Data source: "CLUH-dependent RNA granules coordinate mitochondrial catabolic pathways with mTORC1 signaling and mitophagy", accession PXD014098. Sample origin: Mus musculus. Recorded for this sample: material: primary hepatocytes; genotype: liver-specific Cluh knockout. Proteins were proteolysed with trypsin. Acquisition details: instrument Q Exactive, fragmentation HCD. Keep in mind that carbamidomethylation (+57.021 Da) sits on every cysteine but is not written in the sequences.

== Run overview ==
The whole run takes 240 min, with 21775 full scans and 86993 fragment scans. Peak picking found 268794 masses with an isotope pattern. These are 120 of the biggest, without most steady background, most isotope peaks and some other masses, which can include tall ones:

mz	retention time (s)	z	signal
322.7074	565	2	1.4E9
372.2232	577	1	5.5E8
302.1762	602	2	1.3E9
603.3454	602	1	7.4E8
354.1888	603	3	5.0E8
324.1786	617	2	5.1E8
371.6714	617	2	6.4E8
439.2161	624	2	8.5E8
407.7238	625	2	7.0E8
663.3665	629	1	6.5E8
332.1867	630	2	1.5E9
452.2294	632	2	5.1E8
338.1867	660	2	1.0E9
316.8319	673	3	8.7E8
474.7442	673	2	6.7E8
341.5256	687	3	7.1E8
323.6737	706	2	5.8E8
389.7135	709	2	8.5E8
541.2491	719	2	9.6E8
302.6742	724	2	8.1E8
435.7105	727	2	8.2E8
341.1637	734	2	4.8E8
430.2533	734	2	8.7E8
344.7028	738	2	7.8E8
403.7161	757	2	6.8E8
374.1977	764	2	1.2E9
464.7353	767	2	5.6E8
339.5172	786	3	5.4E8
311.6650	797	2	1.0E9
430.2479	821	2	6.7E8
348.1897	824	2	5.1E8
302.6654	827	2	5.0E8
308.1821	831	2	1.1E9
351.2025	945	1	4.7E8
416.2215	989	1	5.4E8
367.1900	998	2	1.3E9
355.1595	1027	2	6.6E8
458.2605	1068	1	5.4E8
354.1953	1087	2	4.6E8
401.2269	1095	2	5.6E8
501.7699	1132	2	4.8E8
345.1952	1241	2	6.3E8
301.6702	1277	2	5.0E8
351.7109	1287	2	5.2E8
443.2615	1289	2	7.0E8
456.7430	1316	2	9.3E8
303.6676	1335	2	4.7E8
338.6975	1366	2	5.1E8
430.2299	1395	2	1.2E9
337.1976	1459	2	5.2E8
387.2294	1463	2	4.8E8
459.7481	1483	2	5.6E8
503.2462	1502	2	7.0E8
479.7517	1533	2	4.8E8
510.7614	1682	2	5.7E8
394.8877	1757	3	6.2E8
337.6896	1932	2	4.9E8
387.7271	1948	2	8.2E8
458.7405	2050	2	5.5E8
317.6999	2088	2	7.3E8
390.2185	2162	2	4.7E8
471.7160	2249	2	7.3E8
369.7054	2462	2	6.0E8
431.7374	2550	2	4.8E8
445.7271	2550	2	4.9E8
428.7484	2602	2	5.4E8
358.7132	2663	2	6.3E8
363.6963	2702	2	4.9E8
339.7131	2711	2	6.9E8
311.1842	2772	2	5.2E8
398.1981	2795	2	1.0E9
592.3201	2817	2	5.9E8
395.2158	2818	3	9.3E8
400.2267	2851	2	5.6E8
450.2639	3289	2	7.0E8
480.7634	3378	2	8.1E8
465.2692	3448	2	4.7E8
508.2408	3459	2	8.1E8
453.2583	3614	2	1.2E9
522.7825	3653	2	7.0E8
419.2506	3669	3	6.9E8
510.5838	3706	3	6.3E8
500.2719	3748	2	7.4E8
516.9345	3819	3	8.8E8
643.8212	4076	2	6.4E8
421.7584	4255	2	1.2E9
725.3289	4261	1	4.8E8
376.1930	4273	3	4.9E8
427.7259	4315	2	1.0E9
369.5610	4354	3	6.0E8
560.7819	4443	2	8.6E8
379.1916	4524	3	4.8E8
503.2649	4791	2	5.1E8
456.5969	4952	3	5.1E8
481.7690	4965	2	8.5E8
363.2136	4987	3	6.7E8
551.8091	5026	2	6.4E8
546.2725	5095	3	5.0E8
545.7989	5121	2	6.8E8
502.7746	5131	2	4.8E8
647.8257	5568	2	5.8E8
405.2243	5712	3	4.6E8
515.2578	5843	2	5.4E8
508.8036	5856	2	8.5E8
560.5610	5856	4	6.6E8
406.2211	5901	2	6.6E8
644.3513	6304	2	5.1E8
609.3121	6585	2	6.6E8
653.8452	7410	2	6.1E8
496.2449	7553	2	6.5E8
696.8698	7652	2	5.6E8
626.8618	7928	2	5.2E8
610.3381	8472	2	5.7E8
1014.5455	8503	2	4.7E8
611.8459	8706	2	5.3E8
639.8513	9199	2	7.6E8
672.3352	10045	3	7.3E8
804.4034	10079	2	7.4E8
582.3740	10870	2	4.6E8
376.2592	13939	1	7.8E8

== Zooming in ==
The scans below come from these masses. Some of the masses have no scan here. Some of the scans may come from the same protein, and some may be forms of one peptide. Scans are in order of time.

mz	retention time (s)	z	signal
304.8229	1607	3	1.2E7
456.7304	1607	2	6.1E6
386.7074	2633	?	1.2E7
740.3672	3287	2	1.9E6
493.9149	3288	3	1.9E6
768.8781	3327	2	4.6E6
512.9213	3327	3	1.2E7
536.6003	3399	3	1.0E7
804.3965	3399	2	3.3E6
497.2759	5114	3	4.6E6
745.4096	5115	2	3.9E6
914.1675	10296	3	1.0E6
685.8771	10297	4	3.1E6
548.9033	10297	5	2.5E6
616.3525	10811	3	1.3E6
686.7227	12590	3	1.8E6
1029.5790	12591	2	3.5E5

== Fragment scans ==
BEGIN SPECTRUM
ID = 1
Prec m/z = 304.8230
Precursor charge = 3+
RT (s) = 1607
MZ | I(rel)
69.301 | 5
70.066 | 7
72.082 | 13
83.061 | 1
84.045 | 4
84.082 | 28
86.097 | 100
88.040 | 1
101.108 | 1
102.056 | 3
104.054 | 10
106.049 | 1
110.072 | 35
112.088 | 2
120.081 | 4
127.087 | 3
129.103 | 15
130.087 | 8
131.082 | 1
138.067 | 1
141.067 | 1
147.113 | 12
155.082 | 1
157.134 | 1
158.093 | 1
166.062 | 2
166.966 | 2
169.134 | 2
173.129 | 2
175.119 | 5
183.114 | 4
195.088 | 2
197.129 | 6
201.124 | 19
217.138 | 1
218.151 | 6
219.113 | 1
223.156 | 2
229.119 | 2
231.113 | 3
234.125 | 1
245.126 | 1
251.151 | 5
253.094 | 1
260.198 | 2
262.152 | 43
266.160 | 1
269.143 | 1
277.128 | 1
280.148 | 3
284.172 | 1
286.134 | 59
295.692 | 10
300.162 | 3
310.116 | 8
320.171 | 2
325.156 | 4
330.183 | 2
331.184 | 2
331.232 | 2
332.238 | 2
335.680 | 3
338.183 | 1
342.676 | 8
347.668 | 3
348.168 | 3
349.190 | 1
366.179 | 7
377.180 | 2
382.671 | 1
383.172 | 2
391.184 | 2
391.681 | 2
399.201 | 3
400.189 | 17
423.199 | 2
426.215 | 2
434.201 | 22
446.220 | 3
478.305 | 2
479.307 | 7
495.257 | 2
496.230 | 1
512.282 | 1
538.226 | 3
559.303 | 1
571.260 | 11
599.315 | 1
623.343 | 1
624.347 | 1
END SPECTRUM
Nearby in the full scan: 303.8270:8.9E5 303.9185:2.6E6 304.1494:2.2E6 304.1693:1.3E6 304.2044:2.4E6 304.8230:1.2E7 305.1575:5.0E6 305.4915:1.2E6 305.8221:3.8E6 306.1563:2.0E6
Top candidate: LDLHGDSR
Certainty: confident
From: Carboxylesterase 1E (Ces1e, Q64176)
Fragment matches: 86.097 imm L/I; 88.040 imm D; 110.072 imm H; 112.088 imm R-17; 158.093 y1-17; 175.119 y1; 195.088 internal HG; 201.124 a2; 223.156 internal LH-28; 229.119 b2; 245.126 y2-17; 251.151 internal LH; 262.152 y2; 277.128 y5-18^2+; 286.134 y5^2+; 310.116 internal HGD; 342.676 y6^2+; 366.179 internal DLH; 377.180 y3; 391.184 y7-18^2+; 391.681 y7-17^2+; 400.189 y7^2+; 423.199 internal DLHG; 434.201 y4; 571.260 y5

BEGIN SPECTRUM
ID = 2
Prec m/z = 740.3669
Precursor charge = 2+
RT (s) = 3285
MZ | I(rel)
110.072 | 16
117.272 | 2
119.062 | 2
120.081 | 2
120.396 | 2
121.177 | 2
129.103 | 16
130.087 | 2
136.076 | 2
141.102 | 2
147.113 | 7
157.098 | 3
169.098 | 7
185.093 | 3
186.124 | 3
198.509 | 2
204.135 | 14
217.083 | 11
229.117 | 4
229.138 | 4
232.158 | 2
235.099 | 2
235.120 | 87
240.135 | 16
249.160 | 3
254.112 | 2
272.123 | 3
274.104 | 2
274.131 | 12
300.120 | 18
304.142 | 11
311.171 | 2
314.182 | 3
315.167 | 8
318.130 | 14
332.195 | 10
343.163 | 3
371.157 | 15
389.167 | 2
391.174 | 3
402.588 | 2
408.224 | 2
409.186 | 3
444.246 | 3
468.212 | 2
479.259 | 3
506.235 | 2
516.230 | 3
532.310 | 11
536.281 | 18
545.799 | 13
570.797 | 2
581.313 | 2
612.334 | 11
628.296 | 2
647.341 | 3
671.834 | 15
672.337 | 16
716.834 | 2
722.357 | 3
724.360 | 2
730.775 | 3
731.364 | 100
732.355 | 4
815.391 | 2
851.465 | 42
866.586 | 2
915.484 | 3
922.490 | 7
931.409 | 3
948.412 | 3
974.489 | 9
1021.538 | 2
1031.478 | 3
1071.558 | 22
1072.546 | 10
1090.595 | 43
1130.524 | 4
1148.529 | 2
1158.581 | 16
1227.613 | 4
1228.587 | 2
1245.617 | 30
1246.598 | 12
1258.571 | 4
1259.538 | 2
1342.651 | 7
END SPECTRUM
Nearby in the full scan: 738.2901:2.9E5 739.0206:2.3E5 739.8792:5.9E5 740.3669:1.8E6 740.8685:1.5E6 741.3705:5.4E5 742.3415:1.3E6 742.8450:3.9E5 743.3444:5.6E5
Top candidate: HPSSPPMVDTVQGK
Certainty: confident
From: Carboxylesterase 1E (Ces1e, Q64176)
Fragment matches: 110.072 imm H; 129.103 y1-18; 130.087 y1-17; 147.113 y1; 157.098 internal PS-28; 185.093 internal PS; 186.124 y2-18; 204.135 y2; 217.083 internal DT; 235.120 b2; 254.112 internal PSS-18; 272.123 internal PSS; 304.142 b3-18; 314.182 y3-18; 315.167 y3-17; 332.195 y3; 391.174 b4-18; 409.186 b4; 506.235 b5; 516.230 b10-18^2+; 532.310 y5; 536.281 y10^2+; 570.797 y11-18^2+; 647.341 y6; 671.834 y13^2+; 672.337 y13^2+ isotope; 731.364 precursor-18^2+; 815.391 b8-18; 948.412 b9; 974.489 y9; 1031.478 b10-18; 1071.558 y10; 1130.524 b11-18; 1148.529 b11; 1158.581 y11; 1227.613 y12-18; 1228.587 y12-17; 1245.617 y12; 1258.571 b12-18; 1342.651 y13

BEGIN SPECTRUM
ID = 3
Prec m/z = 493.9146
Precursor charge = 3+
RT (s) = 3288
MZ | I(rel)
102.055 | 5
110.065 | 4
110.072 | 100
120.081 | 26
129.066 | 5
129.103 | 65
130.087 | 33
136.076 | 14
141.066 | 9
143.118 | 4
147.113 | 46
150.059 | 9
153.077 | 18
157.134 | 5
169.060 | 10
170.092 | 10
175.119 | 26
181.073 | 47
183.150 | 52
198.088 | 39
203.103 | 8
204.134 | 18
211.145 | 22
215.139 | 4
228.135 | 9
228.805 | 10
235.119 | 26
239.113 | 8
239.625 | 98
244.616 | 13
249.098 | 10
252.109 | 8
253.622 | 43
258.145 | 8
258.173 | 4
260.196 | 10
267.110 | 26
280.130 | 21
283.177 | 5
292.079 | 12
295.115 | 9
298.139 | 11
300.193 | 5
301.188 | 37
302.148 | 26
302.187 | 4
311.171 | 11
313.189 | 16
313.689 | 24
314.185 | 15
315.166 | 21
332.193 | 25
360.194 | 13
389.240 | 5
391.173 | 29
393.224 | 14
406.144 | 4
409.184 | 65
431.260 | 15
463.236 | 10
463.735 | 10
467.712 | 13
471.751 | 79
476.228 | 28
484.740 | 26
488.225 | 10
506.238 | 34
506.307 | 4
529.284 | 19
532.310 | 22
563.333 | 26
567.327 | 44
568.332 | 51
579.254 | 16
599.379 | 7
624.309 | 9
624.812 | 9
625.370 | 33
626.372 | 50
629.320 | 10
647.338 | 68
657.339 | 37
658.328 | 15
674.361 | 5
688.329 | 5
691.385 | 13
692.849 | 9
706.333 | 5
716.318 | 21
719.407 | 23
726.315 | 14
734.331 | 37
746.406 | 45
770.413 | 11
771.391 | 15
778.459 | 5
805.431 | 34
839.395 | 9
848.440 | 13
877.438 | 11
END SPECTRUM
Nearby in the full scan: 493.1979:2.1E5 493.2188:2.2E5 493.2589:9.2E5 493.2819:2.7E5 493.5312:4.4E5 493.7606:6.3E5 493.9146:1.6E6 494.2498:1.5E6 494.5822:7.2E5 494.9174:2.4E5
The same neutral mass as scan 2, at another charge and at about the same time. Shared peaks include that scan's b2, b4, b5, y1, y2, y3, y5 and y6.
Top candidate: HPSSPPMVDTVQGK
Certainty: confident
From: Carboxylesterase 1E (Ces1e, Q64176)
Fragment matches: 110.072 imm H; 129.103 y1-18; 130.087 y1-17; 147.113 y1; 204.134 y2; 235.119 b2; 244.616 b5-18^2+; 253.622 b5^2+; 258.145 y5-17^2+; 302.148 b6^2+; 314.185 y3-18; 315.166 y3-17; 332.193 y3; 391.173 b4-18; 409.184 b4; 431.260 y4; 488.225 b5-18; 506.238 b5; 532.310 y5; 647.338 y6; 706.333 a7; 716.318 b7-18; 734.331 b7; 746.406 y7; 877.438 y8

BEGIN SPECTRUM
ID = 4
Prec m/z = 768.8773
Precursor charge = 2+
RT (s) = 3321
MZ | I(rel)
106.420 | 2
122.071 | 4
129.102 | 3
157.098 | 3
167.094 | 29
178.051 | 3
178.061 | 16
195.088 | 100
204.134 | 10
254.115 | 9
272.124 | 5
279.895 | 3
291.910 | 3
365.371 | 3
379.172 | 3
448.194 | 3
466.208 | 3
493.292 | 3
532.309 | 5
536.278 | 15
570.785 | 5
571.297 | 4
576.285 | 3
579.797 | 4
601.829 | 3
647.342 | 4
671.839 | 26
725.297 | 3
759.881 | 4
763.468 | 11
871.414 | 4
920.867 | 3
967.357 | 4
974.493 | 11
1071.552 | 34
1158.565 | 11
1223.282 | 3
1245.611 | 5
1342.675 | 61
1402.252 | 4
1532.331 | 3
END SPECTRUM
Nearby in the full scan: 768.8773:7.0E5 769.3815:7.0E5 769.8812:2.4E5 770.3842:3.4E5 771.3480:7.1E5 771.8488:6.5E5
Relative to scan 3, the neutral mass is about 57.02 Da heavier. Shared peaks include scan 3's y2, y5 and y6. Shifted by that mass: scan 3's b4 to 466.208 (b5 here).
Top candidate: GHPSSPPMVDTVQGK
Certainty: confident
From: Carboxylesterase 1E (Ces1e, Q64176)
Fragment matches: 129.102 y1-18; 167.094 a2; 195.088 b2; 204.134 y2; 254.115 internal PSS-18; 272.124 internal PSS; 379.172 b4; 448.194 b5-18; 466.208 b5; 532.309 y5; 536.278 y10^2+; 570.785 y11-18^2+; 579.797 y11^2+; 647.342 y6; 671.839 y13^2+; 759.881 precursor-18^2+; 974.493 y9; 1071.552 y10; 1158.565 y11; 1245.611 y12; 1342.675 y13

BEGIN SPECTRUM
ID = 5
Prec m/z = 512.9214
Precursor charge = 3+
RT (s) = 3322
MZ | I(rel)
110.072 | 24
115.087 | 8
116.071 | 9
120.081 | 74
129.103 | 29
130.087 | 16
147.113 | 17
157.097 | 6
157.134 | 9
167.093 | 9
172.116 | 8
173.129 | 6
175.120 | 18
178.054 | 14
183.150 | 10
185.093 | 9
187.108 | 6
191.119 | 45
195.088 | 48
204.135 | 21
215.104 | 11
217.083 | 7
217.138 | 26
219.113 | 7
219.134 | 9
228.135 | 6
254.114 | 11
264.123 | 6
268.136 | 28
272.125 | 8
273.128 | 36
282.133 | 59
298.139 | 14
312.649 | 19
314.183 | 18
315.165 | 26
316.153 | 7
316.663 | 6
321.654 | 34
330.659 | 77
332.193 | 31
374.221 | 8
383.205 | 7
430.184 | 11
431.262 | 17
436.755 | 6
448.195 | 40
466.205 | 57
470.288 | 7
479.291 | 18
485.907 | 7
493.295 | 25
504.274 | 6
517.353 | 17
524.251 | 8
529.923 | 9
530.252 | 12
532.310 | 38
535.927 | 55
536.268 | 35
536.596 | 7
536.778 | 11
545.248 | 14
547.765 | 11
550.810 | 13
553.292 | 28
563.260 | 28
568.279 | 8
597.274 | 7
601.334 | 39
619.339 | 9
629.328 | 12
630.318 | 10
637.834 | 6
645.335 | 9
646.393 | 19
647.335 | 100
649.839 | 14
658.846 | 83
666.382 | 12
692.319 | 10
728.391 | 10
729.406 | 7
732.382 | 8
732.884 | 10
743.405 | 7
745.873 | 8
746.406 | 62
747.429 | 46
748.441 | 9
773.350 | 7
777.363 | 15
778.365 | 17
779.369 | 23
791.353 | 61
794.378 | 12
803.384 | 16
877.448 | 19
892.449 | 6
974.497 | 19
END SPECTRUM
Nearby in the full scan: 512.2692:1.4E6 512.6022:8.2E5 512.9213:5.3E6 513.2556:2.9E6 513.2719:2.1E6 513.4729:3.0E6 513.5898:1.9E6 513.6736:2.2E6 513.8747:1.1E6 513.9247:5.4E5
The same neutral mass as scan 4, in a different charge state and at about the same time. Shared peaks include that scan's b2, b5, y2, y5, y6 and y9.
Top candidate: GHPSSPPMVDTVQGK
Certainty: confident
From: Carboxylesterase 1E (Ces1e, Q64176)
Fragment matches: 110.072 imm H; 129.103 y1-18; 130.087 y1-17; 147.113 y1; 157.097 internal PS-28; 167.093 a2; 185.093 internal PS; 187.108 y2-17; 195.088 b2; 204.135 y2; 215.104 internal VD; 217.083 internal DT; 228.135 internal VQ; 254.114 internal PSS-18; 272.125 internal PSS; 273.128 b6-18^2+; 282.133 b6^2+; 298.139 internal VDT-18; 314.183 y3-18; 315.165 y3-17; 316.153 internal VDT; 321.654 b7-18^2+; 330.659 b7^2+; 332.193 y3; 431.262 y4; 448.195 b5-18; 466.205 b5; 532.310 y5; 545.248 b6-18; 563.260 b6; 597.274 internal PSSPPM; 629.328 y6-18; 647.335 y6; 728.391 y7-18; 746.406 y7; 791.353 b8; 877.448 y8; 974.497 y9

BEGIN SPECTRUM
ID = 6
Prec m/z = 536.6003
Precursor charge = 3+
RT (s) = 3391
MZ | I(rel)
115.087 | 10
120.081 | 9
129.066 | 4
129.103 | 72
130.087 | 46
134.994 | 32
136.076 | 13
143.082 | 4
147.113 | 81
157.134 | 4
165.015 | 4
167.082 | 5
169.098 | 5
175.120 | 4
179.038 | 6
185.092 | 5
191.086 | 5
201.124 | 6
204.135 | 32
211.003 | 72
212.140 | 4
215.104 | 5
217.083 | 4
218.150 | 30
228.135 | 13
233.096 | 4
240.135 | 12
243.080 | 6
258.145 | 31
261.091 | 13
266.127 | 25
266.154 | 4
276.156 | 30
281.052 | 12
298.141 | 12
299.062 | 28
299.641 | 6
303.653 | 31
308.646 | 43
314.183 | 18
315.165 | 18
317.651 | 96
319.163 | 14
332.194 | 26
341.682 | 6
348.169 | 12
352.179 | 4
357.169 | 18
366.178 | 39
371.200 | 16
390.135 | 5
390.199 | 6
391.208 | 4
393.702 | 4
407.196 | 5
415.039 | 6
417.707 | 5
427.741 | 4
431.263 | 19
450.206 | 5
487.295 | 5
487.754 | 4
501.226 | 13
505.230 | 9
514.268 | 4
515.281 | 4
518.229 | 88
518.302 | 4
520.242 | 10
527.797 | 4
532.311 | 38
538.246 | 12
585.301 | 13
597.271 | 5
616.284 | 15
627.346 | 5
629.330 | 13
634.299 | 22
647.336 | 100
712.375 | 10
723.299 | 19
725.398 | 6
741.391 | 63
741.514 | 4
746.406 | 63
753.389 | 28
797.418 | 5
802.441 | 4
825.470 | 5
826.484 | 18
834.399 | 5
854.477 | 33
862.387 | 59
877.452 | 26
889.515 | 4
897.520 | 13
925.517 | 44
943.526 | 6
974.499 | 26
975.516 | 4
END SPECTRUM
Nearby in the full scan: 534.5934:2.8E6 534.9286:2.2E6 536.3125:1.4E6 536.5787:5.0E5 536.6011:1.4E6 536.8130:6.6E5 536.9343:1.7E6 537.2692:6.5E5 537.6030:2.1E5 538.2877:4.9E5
Relative to scan 5, this peptide measures about 71.04 Da heavier. Recurring here: scan 5's y2, y3, y4, y5, y6, y7, y8 and y9. Moved by the same mass, divided by the ion's charge: scan 5's b2 to 266.127 (b3 here), b6 to 634.299 (b7 here), b6^2+ to 317.651 (b7^2+ here), b7^2+ to 366.178 (b8^2+ here), b8 to 862.387 (b9 here).
Top candidate: AGHPSSPPMVDTVQGK
Certainty: confident
From: Carboxylesterase 1E (Ces1e, Q64176)
Fragment matches: 129.066 b2; 129.103 y1-18; 130.087 y1-17; 147.113 y1; 167.082 internal PS-18; 185.092 internal PS; 201.124 internal TV; 204.135 y2; 215.104 internal VD; 217.083 internal DT; 228.135 internal VQ; 258.145 y5-17^2+; 266.127 b3; 308.646 b7-18^2+; 314.183 y3-18; 315.165 y3-17; 317.651 b7^2+; 332.194 y3; 357.169 b8-18^2+; 366.178 b8^2+; 431.263 y4; 450.206 b5; 487.754 y9^2+; 515.281 y5-17; 532.311 y5; 597.271 internal PSSPPM; 616.284 b7-18; 629.330 y6-18; 634.299 b7; 647.336 y6; 746.406 y7; 834.399 a9; 862.387 b9; 877.452 y8; 974.499 y9

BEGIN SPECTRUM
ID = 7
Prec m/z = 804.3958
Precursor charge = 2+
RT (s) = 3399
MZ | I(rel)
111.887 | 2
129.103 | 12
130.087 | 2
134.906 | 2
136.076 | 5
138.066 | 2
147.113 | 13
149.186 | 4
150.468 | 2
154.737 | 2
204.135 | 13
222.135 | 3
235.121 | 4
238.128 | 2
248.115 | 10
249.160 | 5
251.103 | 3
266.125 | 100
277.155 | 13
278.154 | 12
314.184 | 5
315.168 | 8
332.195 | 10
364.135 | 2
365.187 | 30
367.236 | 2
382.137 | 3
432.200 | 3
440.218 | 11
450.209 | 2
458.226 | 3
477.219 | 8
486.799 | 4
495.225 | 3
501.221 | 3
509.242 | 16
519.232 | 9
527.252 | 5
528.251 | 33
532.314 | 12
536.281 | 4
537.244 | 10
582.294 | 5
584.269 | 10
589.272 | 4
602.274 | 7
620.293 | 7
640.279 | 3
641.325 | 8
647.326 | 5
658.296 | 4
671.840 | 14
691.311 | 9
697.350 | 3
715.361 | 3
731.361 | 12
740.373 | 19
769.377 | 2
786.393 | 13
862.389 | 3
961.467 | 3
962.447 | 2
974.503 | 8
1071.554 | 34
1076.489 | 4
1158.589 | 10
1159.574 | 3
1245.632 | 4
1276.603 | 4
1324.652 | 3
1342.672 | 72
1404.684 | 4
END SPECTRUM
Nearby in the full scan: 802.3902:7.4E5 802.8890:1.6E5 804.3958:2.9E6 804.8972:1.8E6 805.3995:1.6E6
The same neutral mass as scan 6, at another charge and at about the same time. Recurring here: that scan's b3, b5, b9, y1, y2, y3, y5 and y9.
Top candidate: AGHPSSPPMVDTVQGK
Certainty: confident
From: Carboxylesterase 1E (Ces1e, Q64176)
Fragment matches: 129.103 y1-18; 130.087 y1-17; 147.113 y1; 204.135 y2; 235.121 internal HP; 238.128 a3; 248.115 b3-18; 266.125 b3; 314.184 y3-18; 315.168 y3-17; 332.195 y3; 432.200 b5-18; 450.209 b5; 519.232 b6-18; 532.314 y5; 536.281 y10^2+; 537.244 b6; 589.272 b12^2+; 671.840 y13^2+; 731.361 b8; 740.373 y14^2+; 862.389 b9; 961.467 b10; 974.503 y9; 1071.554 y10; 1076.489 b11; 1158.589 y11; 1245.632 y12; 1276.603 b13; 1324.652 y13-18; 1342.672 y13

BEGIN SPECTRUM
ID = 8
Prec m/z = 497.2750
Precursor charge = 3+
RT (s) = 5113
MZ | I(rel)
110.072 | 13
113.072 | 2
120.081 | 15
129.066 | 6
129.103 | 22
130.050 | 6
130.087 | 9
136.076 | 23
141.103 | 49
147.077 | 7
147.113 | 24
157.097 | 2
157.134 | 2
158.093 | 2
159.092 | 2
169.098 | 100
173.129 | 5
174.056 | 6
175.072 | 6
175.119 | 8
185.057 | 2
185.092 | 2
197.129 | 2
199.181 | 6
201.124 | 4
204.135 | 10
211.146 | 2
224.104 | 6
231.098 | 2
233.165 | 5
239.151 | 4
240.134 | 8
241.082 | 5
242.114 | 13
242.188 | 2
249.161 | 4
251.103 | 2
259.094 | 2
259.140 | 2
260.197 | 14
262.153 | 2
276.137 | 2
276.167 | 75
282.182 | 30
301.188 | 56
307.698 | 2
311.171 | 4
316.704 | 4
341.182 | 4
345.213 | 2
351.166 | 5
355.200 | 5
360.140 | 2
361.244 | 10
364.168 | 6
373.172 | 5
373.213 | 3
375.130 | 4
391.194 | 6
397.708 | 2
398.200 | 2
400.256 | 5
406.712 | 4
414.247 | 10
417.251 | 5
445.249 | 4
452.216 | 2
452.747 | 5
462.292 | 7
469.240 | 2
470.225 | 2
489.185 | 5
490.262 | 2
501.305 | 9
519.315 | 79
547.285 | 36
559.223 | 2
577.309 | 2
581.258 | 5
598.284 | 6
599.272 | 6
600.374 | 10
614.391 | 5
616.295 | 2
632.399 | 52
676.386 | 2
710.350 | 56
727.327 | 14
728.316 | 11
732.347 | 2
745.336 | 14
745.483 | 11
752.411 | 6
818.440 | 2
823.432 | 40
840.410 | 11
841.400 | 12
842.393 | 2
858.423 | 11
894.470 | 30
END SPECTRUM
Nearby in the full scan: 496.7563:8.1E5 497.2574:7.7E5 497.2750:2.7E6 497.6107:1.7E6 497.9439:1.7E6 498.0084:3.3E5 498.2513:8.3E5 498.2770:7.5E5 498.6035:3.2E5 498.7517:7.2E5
Top candidate: QKTEEELLGTTLK
Certainty: confident
From: Carboxylesterase 1E (Ces1e, Q64176)
Fragment matches: 129.103 y1-18; 130.087 y1-17; 147.113 y1; 239.151 b2-18; 240.134 b2-17; 242.188 y2-18; 260.197 y2; 307.698 y6-18^2+; 316.704 y6^2+; 341.182 b3-17; 360.140 internal TEE; 361.244 y3; 364.168 b6-18^2+; 373.172 b6^2+; 462.292 y4; 469.240 b4-18; 470.225 b4-17; 489.185 internal TEEE; 501.305 y5-18; 519.315 y5; 598.284 b5-18; 599.272 b5-17; 614.391 y6-18; 616.295 b5; 632.399 y6; 727.327 b6-18; 728.316 b6-17; 745.336 b6; 745.483 y7; 840.410 b7-18; 841.400 b7-17; 858.423 b7

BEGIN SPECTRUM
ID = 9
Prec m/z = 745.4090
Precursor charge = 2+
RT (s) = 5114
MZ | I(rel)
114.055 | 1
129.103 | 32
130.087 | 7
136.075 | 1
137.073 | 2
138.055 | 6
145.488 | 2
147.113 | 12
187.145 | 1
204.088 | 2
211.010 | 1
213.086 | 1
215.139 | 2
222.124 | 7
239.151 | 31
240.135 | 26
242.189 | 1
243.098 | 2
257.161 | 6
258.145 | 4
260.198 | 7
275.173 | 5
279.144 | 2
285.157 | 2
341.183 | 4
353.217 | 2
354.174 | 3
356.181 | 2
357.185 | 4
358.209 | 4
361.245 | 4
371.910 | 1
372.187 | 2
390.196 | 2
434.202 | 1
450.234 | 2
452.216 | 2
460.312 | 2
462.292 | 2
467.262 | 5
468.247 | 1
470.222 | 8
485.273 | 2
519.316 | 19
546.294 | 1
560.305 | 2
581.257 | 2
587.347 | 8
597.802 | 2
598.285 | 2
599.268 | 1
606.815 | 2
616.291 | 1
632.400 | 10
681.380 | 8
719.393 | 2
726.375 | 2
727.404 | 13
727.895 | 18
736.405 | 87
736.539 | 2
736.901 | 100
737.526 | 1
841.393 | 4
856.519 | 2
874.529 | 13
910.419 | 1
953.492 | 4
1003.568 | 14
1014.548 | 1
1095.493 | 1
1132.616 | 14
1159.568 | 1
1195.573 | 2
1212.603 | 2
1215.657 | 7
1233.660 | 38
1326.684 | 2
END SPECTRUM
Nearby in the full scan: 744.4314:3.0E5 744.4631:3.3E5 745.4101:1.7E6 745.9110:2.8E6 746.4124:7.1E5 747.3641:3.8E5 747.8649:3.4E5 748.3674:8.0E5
The same neutral mass as scan 8, in a different charge state and at about the same time. Shared peaks include that scan's b5, y1, y2, y3, y4, y5 and y6.
Top candidate: QKTEEELLGTTLK
Certainty: confident
From: Carboxylesterase 1E (Ces1e, Q64176)
Fragment matches: 129.103 y1-18; 130.087 y1-17; 147.113 y1; 187.145 internal TL-28; 215.139 internal TL; 239.151 b2-18; 240.135 b2-17; 242.189 y2-18; 257.161 b2; 260.198 y2; 341.183 b3-17; 358.209 b3; 361.245 y3; 462.292 y4; 470.222 b4-17; 519.316 y5; 598.285 b5-18; 599.268 b5-17; 606.815 b11-18^2+; 616.291 b5; 632.400 y6; 681.380 y12^2+; 736.405 precursor-18^2+; 736.901 precursor-17^2+; 841.393 b7-17; 856.519 y8-18; 874.529 y8; 953.492 b8-18; 1003.568 y9; 1132.616 y10; 1212.603 b11-18; 1215.657 y11-18; 1233.660 y11; 1326.684 b12-17

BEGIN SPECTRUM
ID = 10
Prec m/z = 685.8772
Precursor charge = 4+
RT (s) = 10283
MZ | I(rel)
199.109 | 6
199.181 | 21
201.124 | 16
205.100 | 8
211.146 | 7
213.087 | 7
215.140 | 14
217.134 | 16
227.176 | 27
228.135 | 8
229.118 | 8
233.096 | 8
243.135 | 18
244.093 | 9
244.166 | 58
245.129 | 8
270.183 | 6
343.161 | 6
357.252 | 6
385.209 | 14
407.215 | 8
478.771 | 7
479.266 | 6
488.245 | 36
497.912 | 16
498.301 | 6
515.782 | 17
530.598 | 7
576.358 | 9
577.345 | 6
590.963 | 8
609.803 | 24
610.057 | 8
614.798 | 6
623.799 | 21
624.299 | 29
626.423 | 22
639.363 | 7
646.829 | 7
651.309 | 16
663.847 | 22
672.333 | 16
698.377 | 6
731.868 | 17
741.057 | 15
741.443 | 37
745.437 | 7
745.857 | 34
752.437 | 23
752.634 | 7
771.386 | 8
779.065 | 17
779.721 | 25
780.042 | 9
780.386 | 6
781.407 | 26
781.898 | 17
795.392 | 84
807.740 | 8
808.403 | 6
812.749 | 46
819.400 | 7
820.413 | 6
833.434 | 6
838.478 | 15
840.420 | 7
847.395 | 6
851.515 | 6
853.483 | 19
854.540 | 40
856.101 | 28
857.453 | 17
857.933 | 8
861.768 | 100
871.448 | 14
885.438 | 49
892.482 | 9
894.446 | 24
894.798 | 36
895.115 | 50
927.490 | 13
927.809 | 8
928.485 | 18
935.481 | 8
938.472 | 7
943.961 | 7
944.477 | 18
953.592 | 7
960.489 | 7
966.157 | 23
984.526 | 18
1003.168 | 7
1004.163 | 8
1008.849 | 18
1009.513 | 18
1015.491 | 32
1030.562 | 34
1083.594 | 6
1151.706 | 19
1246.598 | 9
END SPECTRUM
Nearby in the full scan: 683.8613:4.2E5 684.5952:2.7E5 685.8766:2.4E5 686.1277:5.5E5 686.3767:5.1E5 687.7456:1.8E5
Top candidate: LDLHGDSRQSHPFVPTVLDGVLLPK
Certainty: confident
From: Carboxylesterase 1E (Ces1e, Q64176)
Fragment matches: 201.124 a2; 229.118 b2; 244.166 y2; 270.183 internal GVL; 357.252 y3; 385.209 internal VLDG; 479.266 b4; 530.598 b14^3+; 576.358 y11^2+; 614.798 b11-18^2+; 623.799 b11^2+; 624.299 b11^2+ isotope; 626.423 y6; 651.309 b6; 672.333 b12^2+; 741.443 y7; 745.857 b13^2+; 795.392 b14^2+; 854.540 y8; 885.438 b16-18^2+; 894.446 b8; 935.481 b17-17^2+; 943.961 b17^2+; 953.592 y9; 1151.706 y11; 1246.598 b11

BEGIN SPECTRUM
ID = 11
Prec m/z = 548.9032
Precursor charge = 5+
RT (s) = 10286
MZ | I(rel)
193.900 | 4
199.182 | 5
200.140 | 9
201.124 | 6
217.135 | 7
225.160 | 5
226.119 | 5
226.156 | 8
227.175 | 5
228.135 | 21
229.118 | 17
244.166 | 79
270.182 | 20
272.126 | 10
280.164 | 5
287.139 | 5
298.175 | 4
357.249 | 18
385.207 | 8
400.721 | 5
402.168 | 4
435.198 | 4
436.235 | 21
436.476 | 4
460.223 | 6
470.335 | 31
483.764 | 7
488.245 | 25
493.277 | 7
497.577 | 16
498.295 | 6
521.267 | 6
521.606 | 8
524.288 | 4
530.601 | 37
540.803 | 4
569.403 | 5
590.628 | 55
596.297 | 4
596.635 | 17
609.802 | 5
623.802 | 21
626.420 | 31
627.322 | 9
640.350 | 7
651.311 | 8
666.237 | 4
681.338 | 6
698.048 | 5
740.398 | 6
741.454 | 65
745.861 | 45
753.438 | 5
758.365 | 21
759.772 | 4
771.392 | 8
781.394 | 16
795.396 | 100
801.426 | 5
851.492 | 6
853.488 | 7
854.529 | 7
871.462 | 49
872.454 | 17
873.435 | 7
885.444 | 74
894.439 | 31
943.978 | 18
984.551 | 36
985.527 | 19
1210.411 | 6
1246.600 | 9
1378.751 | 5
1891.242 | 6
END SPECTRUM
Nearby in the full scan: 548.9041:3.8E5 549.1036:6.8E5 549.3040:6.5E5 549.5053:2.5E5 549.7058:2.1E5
The same neutral mass as scan 10, at another charge and at about the same time. The peaks in common include that scan's b14^2+, b14^3+, b17^2+, y2, y3, y6, y7 and y8.
Top candidate: LDLHGDSRQSHPFVPTVLDGVLLPK
Certainty: confident
From: Carboxylesterase 1E (Ces1e, Q64176)
Fragment matches: 199.182 internal LL-28; 201.124 a2; 226.156 y2-18; 227.175 internal LL; 229.118 b2; 244.166 y2; 270.182 internal GVL; 272.126 internal DGV; 280.164 internal VPT-18; 298.175 internal VPT; 357.249 y3; 385.207 internal VLDG; 470.335 y4; 497.577 b13^3+; 530.601 b14^3+; 569.403 y5; 596.635 b16^3+; 623.802 b11^2+; 626.420 y6; 651.311 b6; 741.454 y7; 745.861 b13^2+; 795.396 b14^2+; 851.492 y16-17^2+; 854.529 y8; 885.444 b16-18^2+; 894.439 b8; 943.978 b17^2+; 1246.600 b11

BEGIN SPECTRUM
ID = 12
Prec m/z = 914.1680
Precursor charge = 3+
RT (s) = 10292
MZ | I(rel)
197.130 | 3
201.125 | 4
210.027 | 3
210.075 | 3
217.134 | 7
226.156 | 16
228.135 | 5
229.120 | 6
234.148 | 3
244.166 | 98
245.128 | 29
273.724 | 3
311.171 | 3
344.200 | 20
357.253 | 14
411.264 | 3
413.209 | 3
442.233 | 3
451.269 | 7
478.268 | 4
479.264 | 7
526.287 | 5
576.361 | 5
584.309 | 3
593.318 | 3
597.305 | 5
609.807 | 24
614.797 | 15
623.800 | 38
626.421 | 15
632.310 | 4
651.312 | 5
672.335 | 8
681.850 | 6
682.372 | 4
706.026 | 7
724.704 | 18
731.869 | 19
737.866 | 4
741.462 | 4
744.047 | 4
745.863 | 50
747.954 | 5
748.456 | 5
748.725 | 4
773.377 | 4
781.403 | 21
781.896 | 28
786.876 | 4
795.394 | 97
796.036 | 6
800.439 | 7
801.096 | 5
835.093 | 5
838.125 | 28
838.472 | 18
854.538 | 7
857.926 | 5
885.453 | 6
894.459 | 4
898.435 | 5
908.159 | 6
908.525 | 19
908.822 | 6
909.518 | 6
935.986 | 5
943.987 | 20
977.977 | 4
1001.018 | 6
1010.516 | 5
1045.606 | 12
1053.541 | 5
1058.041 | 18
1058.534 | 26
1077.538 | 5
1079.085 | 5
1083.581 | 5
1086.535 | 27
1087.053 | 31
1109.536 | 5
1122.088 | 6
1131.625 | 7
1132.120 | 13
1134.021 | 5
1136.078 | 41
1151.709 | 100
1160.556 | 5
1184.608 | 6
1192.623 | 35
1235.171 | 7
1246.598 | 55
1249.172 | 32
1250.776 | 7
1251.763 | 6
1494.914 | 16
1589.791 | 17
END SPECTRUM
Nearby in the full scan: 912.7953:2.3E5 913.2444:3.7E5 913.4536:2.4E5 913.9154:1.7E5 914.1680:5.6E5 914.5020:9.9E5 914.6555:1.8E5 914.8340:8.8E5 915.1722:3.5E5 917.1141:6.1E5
The same neutral mass as scan 10, in a different charge state and at about the same time. Recurring here: that scan's b13^2+, b14^2+, y2, y3, y6, y8, y11 and y11^2+.
Top candidate: LDLHGDSRQSHPFVPTVLDGVLLPK
Certainty: confident
From: Carboxylesterase 1E (Ces1e, Q64176)
Fragment matches: 197.130 internal VP; 201.125 a2; 217.134 internal PF-28; 226.156 y2-18; 229.120 b2; 244.166 y2; 245.128 internal PF; 344.200 internal PFV; 357.253 y3; 411.264 internal PTVL; 451.269 a4; 479.264 b4; 526.287 internal PTVLD; 576.361 y11^2+; 614.797 b11-18^2+; 623.800 b11^2+; 626.421 y6; 651.312 b6; 672.335 b12^2+; 741.462 y7; 745.863 b13^2+; 747.954 y14^2+; 748.456 y14^2+ isotope; 786.876 b14-17^2+; 795.394 b14^2+; 800.439 y22^3+; 854.538 y8; 885.453 b16-18^2+; 894.459 b8; 908.159 precursor-18^3+; 943.987 b17^2+; 1045.606 y19^2+; 1058.041 b19^2+; 1058.534 b19^2+ isotope; 1077.538 b20-18^2+; 1086.535 b20^2+; 1109.536 b10; 1131.625 y21^2+; 1132.120 y21^2+ isotope; 1136.078 b21^2+; 1151.709 y11; 1192.623 b22^2+; 1246.598 b11; 1249.172 b23^2+; 1250.776 y12; 1494.914 y14; 1589.791 b14

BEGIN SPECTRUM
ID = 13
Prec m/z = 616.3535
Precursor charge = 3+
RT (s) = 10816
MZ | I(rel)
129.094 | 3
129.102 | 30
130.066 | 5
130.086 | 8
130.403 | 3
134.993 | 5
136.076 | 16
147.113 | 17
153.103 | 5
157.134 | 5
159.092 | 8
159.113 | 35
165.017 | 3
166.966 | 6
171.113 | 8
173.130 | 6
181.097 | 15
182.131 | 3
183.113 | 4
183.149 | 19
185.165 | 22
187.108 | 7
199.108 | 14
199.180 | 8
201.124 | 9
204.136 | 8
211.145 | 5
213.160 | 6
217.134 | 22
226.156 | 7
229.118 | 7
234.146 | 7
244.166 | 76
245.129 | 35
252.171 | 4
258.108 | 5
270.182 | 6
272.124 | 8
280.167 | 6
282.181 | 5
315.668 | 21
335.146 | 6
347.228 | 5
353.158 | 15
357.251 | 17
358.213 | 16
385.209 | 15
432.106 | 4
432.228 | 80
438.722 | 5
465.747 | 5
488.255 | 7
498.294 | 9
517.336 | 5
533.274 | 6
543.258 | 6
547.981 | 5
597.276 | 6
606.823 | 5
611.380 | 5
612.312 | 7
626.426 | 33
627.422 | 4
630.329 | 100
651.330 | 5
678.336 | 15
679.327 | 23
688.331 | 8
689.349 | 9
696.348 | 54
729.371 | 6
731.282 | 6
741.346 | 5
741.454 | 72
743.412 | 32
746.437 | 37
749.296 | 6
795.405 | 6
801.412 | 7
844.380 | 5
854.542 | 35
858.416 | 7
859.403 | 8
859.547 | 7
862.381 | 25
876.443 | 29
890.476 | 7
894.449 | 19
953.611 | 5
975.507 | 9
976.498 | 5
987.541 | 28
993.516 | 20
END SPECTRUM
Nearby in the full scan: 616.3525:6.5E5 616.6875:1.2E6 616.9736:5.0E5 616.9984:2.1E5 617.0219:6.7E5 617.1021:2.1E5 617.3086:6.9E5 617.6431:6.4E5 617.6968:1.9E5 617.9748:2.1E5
Compared with scan 11, this peptide measures about 893.44 Da lighter. Shared peaks include scan 11's y2, y3, y6, y7 and y8. Shifted by that mass: scan 11's b11 to 353.158 (b3 here).
Top candidate: QSHPFVPTVLDGVLLPK
Certainty: confident
From: Carboxylesterase 1E (Ces1e, Q64176)
Fragment matches: 129.102 y1-18; 130.086 y1-17; 147.113 y1; 226.156 y2-18; 244.166 y2; 270.182 internal GVL; 272.124 internal DGV; 335.146 b3-18; 353.158 b3; 357.251 y3; 385.209 internal VLDG; 438.722 b8-18^2+; 488.255 b9-18^2+; 597.276 b5; 626.426 y6; 678.336 b6-18; 679.327 b6-17; 696.348 b6; 741.454 y7; 854.542 y8; 876.443 b8-18; 894.449 b8; 953.611 y9; 975.507 b9-18; 976.498 b9-17; 993.516 b9

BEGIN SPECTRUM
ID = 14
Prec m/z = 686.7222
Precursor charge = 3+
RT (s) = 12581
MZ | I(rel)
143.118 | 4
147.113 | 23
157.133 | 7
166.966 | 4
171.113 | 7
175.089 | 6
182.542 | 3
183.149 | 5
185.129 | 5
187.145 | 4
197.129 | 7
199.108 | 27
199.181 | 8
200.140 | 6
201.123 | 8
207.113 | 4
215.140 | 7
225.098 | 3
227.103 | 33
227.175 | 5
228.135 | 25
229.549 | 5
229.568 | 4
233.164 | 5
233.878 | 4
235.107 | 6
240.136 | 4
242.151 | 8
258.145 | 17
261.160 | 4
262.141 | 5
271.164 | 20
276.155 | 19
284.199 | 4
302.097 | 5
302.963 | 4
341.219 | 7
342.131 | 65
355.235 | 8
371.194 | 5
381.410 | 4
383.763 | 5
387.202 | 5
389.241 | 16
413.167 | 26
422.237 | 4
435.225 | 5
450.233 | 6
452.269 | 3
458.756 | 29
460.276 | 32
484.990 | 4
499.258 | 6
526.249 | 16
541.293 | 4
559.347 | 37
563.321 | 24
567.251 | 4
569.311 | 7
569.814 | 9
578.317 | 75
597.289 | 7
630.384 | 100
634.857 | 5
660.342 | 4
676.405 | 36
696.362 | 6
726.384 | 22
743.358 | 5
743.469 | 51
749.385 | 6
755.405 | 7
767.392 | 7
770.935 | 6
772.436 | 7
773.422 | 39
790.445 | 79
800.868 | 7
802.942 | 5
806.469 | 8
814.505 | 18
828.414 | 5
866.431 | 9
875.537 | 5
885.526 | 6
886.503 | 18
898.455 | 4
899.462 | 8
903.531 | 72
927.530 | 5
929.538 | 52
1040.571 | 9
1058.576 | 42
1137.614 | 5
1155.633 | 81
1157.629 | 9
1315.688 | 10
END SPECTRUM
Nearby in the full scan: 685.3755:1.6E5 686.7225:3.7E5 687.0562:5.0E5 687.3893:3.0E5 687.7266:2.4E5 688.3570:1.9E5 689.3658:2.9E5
Top candidate: KSSFLLNLPEDAIAVAIEK
Certainty: confident
From: Carboxylesterase 1E (Ces1e, Q64176)
Fragment matches: 143.118 internal AV-28; 147.113 y1; 157.133 internal AI-28; 171.113 internal AV; 185.129 internal AI; 199.108 b2-17; 199.181 internal LL-28; 200.140 internal LN-28; 207.113 internal SF-28; 227.103 internal PE; 227.175 internal LL; 228.135 internal LN; 233.164 internal FL-28; 235.107 internal SF; 242.151 internal AVA; 258.145 y2-18; 261.160 internal FL; 276.155 y2; 284.199 internal IAV; 341.219 internal LLN; 342.131 internal PED; 355.235 internal AIAV; 371.194 internal DAIA; 389.241 y3; 413.167 internal PEDA; 435.225 internal SSFL; 450.233 b4; 452.269 b8^2+; 460.276 y4; 526.249 internal PEDAI; 559.347 y5; 563.321 b5; 569.311 y11-18^2+; 569.814 y11-18^2+ isotope; 578.317 y11^2+; 597.289 internal PEDAIA; 630.384 y6; 634.857 y12^2+; 676.405 b6; 743.469 y7; 772.436 b7-18; 773.422 b7-17; 790.445 b7; 814.505 y8; 875.537 a8; 885.526 b8-18; 886.503 b8-17; 903.531 b8; 929.538 y9; 1040.571 y10-18; 1058.576 y10; 1137.614 y11-18; 1155.633 y11; 1315.688 b12

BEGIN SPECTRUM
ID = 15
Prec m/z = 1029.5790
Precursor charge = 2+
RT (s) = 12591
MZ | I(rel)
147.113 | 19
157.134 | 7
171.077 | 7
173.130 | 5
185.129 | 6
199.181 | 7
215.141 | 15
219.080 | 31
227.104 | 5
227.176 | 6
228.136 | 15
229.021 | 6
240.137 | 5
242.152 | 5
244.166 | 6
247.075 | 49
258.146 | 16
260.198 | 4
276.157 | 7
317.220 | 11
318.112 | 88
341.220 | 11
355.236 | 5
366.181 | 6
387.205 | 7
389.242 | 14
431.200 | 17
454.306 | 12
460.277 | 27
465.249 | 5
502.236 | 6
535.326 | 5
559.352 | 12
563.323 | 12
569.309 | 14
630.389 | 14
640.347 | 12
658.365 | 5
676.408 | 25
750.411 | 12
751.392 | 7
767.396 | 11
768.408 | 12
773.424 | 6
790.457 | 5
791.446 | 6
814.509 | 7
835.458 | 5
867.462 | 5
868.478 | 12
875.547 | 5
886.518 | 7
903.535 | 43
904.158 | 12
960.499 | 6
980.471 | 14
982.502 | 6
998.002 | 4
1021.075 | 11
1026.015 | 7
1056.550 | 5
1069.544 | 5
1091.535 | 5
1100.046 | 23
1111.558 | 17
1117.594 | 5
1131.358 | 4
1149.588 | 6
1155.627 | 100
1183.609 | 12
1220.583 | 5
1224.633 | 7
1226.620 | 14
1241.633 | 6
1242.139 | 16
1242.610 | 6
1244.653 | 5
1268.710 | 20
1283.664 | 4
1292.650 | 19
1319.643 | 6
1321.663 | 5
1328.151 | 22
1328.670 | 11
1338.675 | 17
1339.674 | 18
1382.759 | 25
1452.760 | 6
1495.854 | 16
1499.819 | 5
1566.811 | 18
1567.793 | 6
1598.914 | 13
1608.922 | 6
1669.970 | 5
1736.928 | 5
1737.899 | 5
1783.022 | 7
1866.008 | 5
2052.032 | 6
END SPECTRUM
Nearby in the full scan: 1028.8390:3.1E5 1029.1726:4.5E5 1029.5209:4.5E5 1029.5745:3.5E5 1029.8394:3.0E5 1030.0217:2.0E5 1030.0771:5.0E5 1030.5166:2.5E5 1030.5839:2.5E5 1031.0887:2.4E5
The same neutral mass as scan 14, in a different charge state and at about the same time. Shared peaks include scan 14's y1, y2, y3, y4, y5, y6, y8 and y11.
Top candidate: KSSFLLNLPEDAIAVAIEK
Certainty: confident
From: Carboxylesterase 1E (Ces1e, Q64176)
Fragment matches: 147.113 y1; 242.152 internal AVA; 258.146 y2-18; 276.157 y2; 341.220 internal LLN; 355.236 internal AIAV; 389.242 y3; 454.306 internal LLNL; 460.277 y4; 535.326 a5; 559.352 y5; 563.323 b5; 569.309 y11-18^2+; 630.389 y6; 658.365 b12^2+; 676.408 b6; 750.411 b14^2+; 773.424 b7-17; 790.457 b7; 791.446 b15-17^2+; 814.509 y8; 835.458 b16^2+; 886.518 b8-17; 903.535 b8; 1021.075 precursor-17^2+; 1155.627 y11; 1226.620 b11-18; 1244.653 b11; 1268.710 y12; 1382.759 y13; 1495.854 y14; 1499.819 b14; 1598.914 b15; 1608.922 y15; 1783.022 b17

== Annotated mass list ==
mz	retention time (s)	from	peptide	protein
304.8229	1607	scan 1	LDLHGDSR	Ces1e
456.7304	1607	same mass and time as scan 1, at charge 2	LDLHGDSR	Ces1e
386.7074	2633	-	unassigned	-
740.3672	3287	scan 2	HPSSPPMVDTVQGK	Ces1e
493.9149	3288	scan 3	HPSSPPMVDTVQGK	Ces1e
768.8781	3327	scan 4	GHPSSPPMVDTVQGK	Ces1e
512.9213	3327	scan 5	GHPSSPPMVDTVQGK	Ces1e
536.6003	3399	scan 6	AGHPSSPPMVDTVQGK	Ces1e
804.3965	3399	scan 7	AGHPSSPPMVDTVQGK	Ces1e
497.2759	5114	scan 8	QKTEEELLGTTLK	Ces1e
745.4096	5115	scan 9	QKTEEELLGTTLK	Ces1e
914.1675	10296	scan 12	LDLHGDSRQSHPFVPTVLDGVLLPK	Ces1e
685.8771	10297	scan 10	LDLHGDSRQSHPFVPTVLDGVLLPK	Ces1e
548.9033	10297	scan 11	LDLHGDSRQSHPFVPTVLDGVLLPK	Ces1e
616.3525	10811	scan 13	QSHPFVPTVLDGVLLPK	Ces1e
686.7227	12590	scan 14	KSSFLLNLPEDAIAVAIEK	Ces1e
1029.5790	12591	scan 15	KSSFLLNLPEDAIAVAIEK	Ces1e

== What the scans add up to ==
- Scans 1, 2, 3, 4, 5, 6, 7, 8, 9, 10, 11, 12, 13, 14 and 15: 8 peptides of Carboxylesterase 1E (Ces1e, Q64176). These scans cover residues 18-33, 288-300, 306-330 and 383-401 of its 562 residues.